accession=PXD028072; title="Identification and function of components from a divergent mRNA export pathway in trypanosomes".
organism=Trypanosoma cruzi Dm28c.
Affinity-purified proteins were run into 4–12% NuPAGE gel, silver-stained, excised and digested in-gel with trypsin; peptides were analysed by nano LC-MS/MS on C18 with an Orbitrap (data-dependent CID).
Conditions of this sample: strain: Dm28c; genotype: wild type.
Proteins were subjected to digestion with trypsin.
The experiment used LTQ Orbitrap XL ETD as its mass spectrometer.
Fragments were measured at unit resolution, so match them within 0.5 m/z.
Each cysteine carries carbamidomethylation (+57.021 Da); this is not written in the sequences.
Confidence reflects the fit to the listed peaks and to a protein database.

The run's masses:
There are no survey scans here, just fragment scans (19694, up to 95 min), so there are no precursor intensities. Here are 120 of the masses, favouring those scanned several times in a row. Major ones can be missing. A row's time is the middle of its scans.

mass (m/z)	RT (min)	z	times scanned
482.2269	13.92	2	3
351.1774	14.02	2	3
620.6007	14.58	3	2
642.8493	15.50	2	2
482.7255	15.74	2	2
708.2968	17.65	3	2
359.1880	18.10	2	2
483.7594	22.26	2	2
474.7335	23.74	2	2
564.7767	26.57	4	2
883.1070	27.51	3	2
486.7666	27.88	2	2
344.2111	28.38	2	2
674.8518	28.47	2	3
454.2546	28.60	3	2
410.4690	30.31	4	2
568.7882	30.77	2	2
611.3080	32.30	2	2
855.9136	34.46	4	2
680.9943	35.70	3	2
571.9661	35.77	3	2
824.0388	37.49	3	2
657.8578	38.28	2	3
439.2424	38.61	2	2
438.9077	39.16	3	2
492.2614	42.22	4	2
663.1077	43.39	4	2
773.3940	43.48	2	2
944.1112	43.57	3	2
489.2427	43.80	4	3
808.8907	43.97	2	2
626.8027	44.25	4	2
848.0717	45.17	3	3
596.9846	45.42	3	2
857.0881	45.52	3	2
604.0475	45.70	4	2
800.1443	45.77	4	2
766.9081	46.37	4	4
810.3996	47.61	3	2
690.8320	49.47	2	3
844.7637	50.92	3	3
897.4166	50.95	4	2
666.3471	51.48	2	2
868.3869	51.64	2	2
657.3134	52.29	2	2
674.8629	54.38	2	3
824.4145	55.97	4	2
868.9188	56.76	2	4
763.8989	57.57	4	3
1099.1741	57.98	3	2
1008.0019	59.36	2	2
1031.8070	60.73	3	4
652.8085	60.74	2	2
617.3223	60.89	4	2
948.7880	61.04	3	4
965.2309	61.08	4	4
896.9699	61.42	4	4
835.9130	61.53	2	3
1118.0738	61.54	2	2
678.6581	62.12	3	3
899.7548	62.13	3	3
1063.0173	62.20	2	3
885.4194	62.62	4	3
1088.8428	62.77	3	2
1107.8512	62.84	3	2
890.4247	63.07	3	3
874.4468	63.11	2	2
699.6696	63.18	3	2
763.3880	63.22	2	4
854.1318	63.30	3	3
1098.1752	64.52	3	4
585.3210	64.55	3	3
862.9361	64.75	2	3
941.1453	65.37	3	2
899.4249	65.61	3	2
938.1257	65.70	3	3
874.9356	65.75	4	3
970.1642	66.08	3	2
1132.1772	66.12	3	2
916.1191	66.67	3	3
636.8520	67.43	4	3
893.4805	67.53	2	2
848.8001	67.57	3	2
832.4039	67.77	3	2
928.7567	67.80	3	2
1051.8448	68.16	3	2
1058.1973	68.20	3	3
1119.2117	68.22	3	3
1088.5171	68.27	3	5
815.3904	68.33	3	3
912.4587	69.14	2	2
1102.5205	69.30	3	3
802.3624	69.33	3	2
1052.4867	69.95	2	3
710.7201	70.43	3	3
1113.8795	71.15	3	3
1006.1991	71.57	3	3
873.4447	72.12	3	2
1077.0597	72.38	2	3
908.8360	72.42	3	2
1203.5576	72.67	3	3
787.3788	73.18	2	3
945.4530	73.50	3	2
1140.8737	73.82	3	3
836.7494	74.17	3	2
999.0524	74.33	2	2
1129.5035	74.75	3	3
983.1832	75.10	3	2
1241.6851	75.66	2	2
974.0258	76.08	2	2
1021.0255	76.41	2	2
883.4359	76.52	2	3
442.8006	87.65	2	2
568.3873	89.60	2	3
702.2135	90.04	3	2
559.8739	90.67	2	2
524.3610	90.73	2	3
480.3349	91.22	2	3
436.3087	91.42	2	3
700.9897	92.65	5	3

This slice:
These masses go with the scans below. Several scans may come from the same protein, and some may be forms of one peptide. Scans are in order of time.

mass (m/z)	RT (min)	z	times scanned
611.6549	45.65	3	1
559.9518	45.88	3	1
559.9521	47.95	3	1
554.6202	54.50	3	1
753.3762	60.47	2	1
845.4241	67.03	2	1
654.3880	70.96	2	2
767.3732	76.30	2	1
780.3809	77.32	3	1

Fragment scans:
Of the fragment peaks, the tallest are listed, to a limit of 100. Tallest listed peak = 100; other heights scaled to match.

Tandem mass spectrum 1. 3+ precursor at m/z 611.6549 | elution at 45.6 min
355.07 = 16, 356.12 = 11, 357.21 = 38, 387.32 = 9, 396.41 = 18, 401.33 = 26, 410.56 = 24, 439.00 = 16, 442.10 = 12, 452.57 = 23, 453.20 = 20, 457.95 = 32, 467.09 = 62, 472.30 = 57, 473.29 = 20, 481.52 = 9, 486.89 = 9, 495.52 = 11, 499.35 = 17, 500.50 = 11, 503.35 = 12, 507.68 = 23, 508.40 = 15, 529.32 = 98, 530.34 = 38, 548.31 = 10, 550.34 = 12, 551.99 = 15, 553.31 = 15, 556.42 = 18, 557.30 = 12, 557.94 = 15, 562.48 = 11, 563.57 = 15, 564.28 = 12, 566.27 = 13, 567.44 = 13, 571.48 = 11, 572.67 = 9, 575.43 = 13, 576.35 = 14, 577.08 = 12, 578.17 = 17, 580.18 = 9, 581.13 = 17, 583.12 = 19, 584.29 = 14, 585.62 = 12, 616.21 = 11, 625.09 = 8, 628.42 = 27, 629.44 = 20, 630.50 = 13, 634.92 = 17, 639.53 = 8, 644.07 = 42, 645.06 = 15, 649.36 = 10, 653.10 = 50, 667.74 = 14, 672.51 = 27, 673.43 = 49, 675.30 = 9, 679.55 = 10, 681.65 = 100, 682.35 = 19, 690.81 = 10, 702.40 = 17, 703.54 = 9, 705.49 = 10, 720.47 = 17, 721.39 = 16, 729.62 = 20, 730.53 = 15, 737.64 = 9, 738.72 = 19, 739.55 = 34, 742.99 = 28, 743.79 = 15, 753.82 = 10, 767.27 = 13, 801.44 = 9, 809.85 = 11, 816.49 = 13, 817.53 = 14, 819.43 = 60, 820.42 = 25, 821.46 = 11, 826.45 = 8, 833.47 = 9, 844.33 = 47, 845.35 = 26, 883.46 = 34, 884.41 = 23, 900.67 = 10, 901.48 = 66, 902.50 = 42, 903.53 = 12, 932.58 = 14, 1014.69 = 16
Interpretation: GSPQHAAAVIGDTVGDPLK - 99%
From: H(+)-exporting diphosphatase (TCDM_04844, V5BFF6)
Labelled peaks: y3 357.21, b10-H2O(2+) 457.95, b10(2+) 467.09, y4 472.30, y4 iso1 473.29, b11(2+) 495.52, y5 529.32, y5 iso1 530.34, y6 628.42, b7 649.36, b14(2+) 653.10, b15(2+) 681.65, b8-H2O 702.40, b8-H2O iso1 703.54, b9 819.43, b9 iso1 820.42, y8-H2O 826.45, y8 or b18(2+) 844.33, y9 901.48, y9 iso1 902.50, b10 932.58

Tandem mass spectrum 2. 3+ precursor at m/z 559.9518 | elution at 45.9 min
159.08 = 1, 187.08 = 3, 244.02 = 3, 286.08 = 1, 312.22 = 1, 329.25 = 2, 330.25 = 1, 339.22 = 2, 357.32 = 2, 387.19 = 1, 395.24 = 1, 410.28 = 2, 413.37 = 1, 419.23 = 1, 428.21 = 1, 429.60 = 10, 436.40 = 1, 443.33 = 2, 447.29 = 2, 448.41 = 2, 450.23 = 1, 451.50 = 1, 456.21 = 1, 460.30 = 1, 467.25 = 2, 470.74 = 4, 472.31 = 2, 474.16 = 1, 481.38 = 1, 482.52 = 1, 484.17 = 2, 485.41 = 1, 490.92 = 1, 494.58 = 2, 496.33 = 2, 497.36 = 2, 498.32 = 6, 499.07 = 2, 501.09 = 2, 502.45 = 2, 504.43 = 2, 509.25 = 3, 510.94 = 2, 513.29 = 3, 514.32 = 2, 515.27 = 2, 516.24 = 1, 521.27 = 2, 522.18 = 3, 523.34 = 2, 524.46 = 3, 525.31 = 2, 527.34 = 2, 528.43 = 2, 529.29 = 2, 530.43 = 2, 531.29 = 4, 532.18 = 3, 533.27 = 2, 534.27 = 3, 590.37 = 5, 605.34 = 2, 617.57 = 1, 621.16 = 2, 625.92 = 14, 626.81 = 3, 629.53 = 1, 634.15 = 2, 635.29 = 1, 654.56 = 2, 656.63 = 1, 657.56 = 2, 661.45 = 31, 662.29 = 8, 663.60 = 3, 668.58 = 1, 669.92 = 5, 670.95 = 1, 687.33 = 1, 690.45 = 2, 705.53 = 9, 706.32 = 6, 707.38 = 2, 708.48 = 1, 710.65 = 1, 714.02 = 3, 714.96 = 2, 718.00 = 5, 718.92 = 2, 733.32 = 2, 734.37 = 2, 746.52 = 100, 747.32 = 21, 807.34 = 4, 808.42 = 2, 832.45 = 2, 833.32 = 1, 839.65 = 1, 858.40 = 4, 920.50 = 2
Interpretation: SVGLAAMDM[Oxidation]VNEIRR - 90%; alternatively SVGLAAM[Oxidation]DMVNEIRR - 10%
Too few site-determining ions to place the modification firmly.
From: H(+)-exporting diphosphatase (TCDM_04844, V5BFF6)
Labelled peaks (top candidate): b2 187.08, b3 244.02, b10(2+) 496.33, y9(2+) 590.37, y10(2+) 625.92, y11(2+) 661.45, y12(2+) 718.00, y13(2+) 746.52

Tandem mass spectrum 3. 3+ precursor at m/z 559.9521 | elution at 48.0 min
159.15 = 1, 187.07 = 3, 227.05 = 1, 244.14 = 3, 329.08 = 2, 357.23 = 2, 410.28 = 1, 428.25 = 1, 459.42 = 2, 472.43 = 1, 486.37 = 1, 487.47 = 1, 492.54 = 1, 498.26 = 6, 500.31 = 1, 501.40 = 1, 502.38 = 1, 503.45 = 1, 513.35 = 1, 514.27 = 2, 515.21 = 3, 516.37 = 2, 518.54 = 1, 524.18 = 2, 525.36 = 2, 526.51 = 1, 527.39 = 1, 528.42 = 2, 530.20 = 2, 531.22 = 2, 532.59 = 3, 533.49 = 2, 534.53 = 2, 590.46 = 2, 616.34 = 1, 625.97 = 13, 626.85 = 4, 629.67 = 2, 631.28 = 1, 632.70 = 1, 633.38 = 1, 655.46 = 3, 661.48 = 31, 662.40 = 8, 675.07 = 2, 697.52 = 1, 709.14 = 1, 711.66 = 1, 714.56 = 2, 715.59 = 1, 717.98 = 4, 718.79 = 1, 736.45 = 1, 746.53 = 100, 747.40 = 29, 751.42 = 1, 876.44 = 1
Same precursor as scan 2, but 2 min later. A modification may sit on another residue here, which would move the fragments between the two sites. The peaks in common include that scan's b2, b3, y9(2+), y10(2+), y11(2+), y12(2+) and y13(2+).
Interpretation: SVGLAAM[Oxidation]DMVNEIRR - 85%; alternatively SVGLAAMDM[Oxidation]VNEIRR - 10%
Too few site-determining ions to place the modification firmly.
From: H(+)-exporting diphosphatase (TCDM_04844, V5BFF6)
Labelled peaks (top candidate): b2 187.07, b3 244.14, y13(3+) 498.26, y9(2+) 590.46, y10(2+) 625.97, y11(2+) 661.48, y12(2+) 717.98, y13(2+) 746.53

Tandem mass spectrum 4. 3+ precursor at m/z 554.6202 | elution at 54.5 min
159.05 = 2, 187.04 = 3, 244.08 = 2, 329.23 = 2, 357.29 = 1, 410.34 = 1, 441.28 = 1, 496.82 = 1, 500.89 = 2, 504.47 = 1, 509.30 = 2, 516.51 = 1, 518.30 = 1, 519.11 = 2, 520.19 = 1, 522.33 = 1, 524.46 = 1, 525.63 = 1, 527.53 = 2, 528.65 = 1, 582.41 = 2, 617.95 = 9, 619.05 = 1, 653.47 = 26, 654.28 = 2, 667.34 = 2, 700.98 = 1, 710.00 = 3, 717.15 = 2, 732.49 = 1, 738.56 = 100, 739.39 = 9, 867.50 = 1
Compared with scan 2, this peptide measures about 15.99 Da lighter. Recurring here: that scan's b2. Shifted by that mass, divided by the ion's charge: that scan's y9(2+) to 582.41, y10(2+) to 617.95, y11(2+) to 653.47, y12(2+) to 710.00, y13(2+) to 738.56.
Interpretation: SVGLAAMDMVNEIRR - 90%
From: H(+)-exporting diphosphatase (TCDM_04844, V5BFF6)
Labelled peaks: b2 187.04, y9(2+) 582.41, y10(2+) 617.95, y11(2+) 653.47, y12(2+) 710.00, y13(2+) 738.56

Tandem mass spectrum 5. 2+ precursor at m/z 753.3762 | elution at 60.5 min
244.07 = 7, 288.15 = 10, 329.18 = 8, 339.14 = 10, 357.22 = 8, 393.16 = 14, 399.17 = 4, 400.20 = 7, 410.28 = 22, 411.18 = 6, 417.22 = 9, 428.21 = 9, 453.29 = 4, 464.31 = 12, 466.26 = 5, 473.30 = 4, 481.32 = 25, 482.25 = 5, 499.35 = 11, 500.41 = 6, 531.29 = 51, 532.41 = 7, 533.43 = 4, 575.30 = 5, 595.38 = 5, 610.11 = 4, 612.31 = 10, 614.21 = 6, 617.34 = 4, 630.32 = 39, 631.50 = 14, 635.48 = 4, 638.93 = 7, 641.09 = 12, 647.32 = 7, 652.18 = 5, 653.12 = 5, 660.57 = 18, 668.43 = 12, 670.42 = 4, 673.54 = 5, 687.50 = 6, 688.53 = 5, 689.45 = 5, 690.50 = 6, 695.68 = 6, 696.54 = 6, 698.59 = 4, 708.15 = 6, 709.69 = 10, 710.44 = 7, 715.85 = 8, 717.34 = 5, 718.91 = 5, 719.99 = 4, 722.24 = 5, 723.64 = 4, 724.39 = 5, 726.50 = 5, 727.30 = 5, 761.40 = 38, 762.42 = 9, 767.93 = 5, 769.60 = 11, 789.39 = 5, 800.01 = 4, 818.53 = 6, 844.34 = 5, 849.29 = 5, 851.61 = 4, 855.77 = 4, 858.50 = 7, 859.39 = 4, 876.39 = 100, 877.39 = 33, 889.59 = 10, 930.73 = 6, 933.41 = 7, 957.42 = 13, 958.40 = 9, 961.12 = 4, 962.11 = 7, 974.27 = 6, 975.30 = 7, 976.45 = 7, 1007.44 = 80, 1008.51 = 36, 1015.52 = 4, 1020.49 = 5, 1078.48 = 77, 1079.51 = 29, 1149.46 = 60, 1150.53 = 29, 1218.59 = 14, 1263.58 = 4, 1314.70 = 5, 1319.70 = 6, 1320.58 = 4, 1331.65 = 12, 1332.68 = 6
Against scan 2, the neutral mass is about 172.10 Da lighter. Shared peaks include scan 2's b3. Shifted by that mass, divided by the ion's charge: scan 2's y11(2+) to 575.30 (y10(2+) here), y13(2+) to 660.57 (y12(2+) here).
Interpretation: SVGLAAMDMVNEIR - 99%
From: H(+)-exporting diphosphatase (TCDM_04844, V5BFF6)
Labelled peaks: b3 244.07, y2 288.15, a4 329.18, b4-H2O 339.14, b4 357.22, b5-H2O 410.28, b5-H2O iso1 411.18, y3 417.22, b5 428.21, b6-H2O 481.32, b6-H2O iso1 482.25, b6 499.35, y4 531.29, y4 iso1 532.41, y10(2+) 575.30, b7-H2O or y5-H2O 612.31, y5 or b7 630.32, y12(2+) 660.57, a8 717.34, y6 761.40, y6 iso1 762.42, y7 876.39, y7 iso1 877.39, b10-H2O 957.42, b10-H2O iso1 958.40, y8 1007.44, y8 iso1 1008.51, y9 1078.48, y9 iso1 1079.51, y10 1149.46, y10 iso1 1150.53, b12 1218.59, y12 1319.70, y12 iso1 1320.58, b13 1331.65, b13 iso1 1332.68

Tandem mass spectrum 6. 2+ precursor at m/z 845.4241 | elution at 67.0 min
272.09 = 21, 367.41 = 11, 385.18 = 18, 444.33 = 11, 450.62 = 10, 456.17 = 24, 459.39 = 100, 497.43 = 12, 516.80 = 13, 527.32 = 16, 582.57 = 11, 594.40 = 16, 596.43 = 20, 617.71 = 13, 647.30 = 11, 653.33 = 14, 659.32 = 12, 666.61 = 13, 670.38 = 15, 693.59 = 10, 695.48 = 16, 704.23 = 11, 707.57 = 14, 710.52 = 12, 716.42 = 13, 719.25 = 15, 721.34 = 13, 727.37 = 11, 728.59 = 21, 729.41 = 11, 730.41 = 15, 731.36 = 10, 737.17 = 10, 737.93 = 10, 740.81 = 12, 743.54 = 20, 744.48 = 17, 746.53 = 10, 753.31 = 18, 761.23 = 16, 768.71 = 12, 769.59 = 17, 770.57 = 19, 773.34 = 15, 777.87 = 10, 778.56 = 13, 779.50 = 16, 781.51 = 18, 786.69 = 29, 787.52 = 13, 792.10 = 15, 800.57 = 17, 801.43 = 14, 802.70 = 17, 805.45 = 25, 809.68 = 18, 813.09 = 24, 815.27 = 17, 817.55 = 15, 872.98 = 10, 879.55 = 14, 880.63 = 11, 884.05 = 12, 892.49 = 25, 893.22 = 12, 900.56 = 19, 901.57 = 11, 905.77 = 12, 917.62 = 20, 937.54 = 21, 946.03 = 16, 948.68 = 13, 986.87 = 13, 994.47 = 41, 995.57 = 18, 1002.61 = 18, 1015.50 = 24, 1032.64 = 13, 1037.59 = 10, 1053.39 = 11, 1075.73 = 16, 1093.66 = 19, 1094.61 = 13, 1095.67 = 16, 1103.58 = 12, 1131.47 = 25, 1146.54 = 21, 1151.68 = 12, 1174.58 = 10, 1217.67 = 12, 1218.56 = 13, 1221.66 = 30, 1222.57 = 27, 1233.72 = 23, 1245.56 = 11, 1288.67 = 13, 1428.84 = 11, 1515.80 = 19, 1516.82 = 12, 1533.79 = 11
Interpretation: [Formyl]-SVGLAAMDMVNEIRR - 80%; alternatively S[Formyl]VGLAAMDMVNEIRR - 5%
Too few site-determining ions to place the modification firmly.
From: H(+)-exporting diphosphatase (TCDM_04844, V5BFF6)
Labelled peaks (top candidate): b3 272.09, b4-H2O 367.41, b4 385.18, y3 444.33, b5 456.17, y7(2+) 459.39, b6 527.32, y9(2+) 582.57, y5-NH3 670.38, b8 773.34, y6 786.69, y6 iso1 787.52, y7 917.62, y8 1032.64, b14 1515.80, b14 iso1 1516.82

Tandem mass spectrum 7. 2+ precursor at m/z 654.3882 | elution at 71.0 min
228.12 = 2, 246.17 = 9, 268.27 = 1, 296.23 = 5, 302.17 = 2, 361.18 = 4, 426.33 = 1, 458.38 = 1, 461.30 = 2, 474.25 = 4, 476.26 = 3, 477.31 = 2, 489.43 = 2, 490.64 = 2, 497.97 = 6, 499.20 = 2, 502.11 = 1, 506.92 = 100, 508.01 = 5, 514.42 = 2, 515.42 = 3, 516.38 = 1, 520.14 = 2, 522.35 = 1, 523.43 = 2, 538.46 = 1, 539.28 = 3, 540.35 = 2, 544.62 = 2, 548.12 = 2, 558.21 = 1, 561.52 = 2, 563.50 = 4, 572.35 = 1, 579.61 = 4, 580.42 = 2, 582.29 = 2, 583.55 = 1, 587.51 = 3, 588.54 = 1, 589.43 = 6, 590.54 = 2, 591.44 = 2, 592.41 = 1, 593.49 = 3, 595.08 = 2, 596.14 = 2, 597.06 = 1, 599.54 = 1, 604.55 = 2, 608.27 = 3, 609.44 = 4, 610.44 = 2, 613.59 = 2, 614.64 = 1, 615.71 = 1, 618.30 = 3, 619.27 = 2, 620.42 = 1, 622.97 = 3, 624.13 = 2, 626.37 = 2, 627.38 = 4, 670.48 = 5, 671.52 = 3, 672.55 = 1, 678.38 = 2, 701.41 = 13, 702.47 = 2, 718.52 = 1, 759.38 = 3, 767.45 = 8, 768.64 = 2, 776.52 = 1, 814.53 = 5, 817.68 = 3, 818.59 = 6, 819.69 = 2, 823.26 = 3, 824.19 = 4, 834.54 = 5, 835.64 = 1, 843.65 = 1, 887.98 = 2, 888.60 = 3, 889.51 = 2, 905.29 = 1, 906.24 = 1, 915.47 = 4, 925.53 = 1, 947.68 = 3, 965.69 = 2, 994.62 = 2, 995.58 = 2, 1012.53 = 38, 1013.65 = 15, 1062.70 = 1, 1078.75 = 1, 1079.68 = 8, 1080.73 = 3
Interpretation: [Delta:H(2)C(2)]-VGIPTINILDAR - 85%
From: H(+)-exporting diphosphatase (TCDM_04844, V5BFF6)
Labelled peaks: y2 246.17, b3 296.23, y3 361.18, y4 474.25, b5-H2O 476.26, y9(2+) 506.92, y5 587.51, b6-H2O 589.43, b6-H2O iso1 590.54, y6 701.41, y6 iso1 702.47, y7 814.53, b8 834.54, b8 iso1 835.64, y8 915.47, b9 947.68, y9 1012.53, y9 iso1 1013.65

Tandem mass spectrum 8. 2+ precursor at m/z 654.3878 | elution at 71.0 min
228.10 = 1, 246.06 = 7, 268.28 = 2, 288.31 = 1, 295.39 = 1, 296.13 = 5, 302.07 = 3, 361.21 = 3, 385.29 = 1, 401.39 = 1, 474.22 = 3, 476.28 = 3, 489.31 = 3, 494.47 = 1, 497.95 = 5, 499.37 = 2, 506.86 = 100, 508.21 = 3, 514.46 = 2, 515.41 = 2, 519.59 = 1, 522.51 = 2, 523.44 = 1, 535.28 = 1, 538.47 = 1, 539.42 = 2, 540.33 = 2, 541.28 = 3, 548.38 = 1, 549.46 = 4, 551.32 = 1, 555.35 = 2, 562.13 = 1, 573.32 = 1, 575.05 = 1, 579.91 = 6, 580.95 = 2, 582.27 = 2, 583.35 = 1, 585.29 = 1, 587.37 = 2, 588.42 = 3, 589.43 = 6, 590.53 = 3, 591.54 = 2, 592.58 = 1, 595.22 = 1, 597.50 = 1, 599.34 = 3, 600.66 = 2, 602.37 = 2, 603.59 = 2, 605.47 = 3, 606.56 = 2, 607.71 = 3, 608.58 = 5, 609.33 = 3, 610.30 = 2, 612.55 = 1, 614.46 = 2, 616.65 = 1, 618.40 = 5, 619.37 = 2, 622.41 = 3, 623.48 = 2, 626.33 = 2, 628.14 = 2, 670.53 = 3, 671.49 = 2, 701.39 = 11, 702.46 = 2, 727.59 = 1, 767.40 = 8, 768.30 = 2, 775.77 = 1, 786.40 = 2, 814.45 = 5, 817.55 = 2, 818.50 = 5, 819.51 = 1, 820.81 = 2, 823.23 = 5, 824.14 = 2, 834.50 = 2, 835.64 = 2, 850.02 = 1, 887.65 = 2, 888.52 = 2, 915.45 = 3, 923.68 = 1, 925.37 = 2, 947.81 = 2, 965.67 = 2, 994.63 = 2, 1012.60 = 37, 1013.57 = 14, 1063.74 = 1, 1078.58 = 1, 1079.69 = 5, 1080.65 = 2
The same precursor as scan 7 and at about the same time. The peaks in common include scan 7's y2, y3, y4, y6, y7, y8, y9 and y9(2+).
Interpretation: [Delta:H(2)C(2)]-VGIPTINILDAR - 85%
From: H(+)-exporting diphosphatase (TCDM_04844, V5BFF6)
Labelled peaks: y2 246.06, b3 296.13, y3 361.21, y4 474.22, b5-H2O 476.28, y9(2+) 506.86, b6-H2O 589.43, b6-H2O iso1 590.53, y6 701.39, y6 iso1 702.46, y7 814.45, b8-NH3 817.55, b8 834.50, y8 915.45, y9 1012.60, y9 iso1 1013.57

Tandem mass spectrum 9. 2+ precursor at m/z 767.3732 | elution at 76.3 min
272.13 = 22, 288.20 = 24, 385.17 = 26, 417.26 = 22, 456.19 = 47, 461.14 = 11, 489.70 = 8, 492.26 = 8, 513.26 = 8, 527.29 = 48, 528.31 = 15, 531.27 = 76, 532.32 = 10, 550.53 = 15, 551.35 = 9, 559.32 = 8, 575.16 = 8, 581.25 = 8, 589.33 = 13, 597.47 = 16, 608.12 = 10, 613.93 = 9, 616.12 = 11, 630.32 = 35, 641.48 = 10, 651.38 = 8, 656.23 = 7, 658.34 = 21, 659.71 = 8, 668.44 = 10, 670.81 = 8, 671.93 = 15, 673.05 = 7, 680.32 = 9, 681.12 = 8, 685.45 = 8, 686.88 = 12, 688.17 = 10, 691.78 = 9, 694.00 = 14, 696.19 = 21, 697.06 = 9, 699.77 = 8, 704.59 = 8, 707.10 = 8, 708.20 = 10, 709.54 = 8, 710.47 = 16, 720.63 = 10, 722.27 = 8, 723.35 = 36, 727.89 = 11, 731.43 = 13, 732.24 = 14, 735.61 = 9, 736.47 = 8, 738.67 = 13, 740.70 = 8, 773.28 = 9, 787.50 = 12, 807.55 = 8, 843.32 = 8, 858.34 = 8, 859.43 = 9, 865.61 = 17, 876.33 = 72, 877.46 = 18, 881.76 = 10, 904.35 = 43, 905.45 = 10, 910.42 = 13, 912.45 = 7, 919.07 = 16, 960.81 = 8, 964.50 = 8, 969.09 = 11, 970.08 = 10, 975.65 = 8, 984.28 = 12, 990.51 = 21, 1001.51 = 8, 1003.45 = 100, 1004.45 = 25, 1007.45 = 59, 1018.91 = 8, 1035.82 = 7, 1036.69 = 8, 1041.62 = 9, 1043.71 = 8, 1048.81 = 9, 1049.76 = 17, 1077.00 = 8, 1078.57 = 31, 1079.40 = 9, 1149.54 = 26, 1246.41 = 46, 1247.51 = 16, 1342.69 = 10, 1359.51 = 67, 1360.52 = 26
Compared with scan 5, the neutral mass is about 27.99 Da heavier. Shared peaks include that scan's y2, y3, y4, y7, y8, y9 and y10. Moved by the same mass: scan 5's b3 to 272.13, b4 to 385.17, b5 to 456.19, b6 to 527.29, b12 to 1246.41.
Interpretation: [Formyl]-SVGLAAMDMVNEIR - 90%
From: H(+)-exporting diphosphatase (TCDM_04844, V5BFF6)
Labelled peaks: b3 272.13, y2 288.20, b4 385.17, y3 417.26, b5 456.19, y4-H2O 513.26, b6 527.29, b6 iso1 528.31, y4 531.27, y4 iso1 532.32, y5 630.32, y12-H2O(2+) 651.38, b7 658.34, b8 773.28, y7-H2O 858.34, y7-NH3 859.43, y7 876.33, y7 iso1 877.46, b9 904.35, b9 iso1 905.45, b10 1003.45, b10 iso1 1004.45, y8 1007.45, y9 1078.57, y9 iso1 1079.40, y10 1149.54, b12 1246.41, b12 iso1 1247.51, b13 1359.51, b13 iso1 1360.52

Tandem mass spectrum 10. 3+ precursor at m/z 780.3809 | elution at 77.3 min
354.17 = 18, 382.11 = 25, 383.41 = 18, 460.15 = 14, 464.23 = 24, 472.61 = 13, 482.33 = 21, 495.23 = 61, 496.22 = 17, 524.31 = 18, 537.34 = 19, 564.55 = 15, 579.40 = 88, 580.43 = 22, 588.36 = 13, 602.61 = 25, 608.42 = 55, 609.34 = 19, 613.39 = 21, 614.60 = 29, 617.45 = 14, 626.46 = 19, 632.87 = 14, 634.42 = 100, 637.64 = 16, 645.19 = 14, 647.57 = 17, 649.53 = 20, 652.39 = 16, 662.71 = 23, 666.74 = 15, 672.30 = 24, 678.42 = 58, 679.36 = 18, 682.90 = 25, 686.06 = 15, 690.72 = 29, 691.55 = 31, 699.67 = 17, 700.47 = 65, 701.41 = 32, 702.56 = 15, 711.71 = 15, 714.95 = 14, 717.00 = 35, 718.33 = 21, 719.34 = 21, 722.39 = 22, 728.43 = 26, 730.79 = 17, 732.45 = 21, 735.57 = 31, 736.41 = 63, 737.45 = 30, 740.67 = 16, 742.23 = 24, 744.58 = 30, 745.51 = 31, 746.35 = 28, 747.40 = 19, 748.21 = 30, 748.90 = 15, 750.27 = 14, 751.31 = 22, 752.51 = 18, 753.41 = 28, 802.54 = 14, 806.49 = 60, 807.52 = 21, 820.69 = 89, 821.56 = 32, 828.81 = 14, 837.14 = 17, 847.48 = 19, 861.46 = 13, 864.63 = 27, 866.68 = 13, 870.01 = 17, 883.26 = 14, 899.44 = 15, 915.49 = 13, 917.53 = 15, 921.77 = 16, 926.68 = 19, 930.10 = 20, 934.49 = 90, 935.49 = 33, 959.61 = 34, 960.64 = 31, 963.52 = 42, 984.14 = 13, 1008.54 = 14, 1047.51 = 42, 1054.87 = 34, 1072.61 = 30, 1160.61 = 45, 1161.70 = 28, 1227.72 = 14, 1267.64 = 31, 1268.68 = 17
Interpretation: VMSGLLVGAMLPYCFSAFTM[Oxidation]K - 90%
From: H(+)-exporting diphosphatase (TCDM_04844, V5BFF6)
Labelled peaks: y4-H2O 524.31, y5 613.39, y10(2+) 634.42, y6 or b7 700.47, y14(2+) or b15(2+) 820.69, y7 847.48, y15(2+) 870.01, b17(2+) 899.44, y16(2+) 926.68, b10 959.61, b11 1072.61, y10 1267.64, y10 iso1 1268.68

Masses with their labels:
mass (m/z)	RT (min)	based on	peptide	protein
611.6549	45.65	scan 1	GSPQHAAAVIGDTVGDPLK	H(+)-exporting diphosphatase (V5BFF6)
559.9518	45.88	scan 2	SVGLAAMDM[Oxidation]VNEIRR (site uncertain)	H(+)-exporting diphosphatase (V5BFF6)
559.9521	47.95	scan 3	SVGLAAM[Oxidation]DMVNEIRR (site uncertain)	H(+)-exporting diphosphatase (V5BFF6)
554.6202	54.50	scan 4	SVGLAAMDMVNEIRR	H(+)-exporting diphosphatase (V5BFF6)
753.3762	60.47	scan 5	SVGLAAMDMVNEIR	H(+)-exporting diphosphatase (V5BFF6)
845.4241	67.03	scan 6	[Formyl]-SVGLAAMDMVNEIRR (site uncertain)	H(+)-exporting diphosphatase (V5BFF6)
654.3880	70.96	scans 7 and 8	[Delta:H(2)C(2)]-VGIPTINILDAR	H(+)-exporting diphosphatase (V5BFF6)
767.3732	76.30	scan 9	[Formyl]-SVGLAAMDMVNEIR	H(+)-exporting diphosphatase (V5BFF6)
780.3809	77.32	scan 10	VMSGLLVGAMLPYCFSAFTM[Oxidation]K	H(+)-exporting diphosphatase (V5BFF6)

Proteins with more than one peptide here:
- Scans 1, 2, 3, 4, 5, 6, 7, 8, 9 and 10: 5 peptides of H(+)-exporting diphosphatase (TCDM_04844, V5BFF6). These scans cover residues 612-659 and 758-776 of its 814 residues.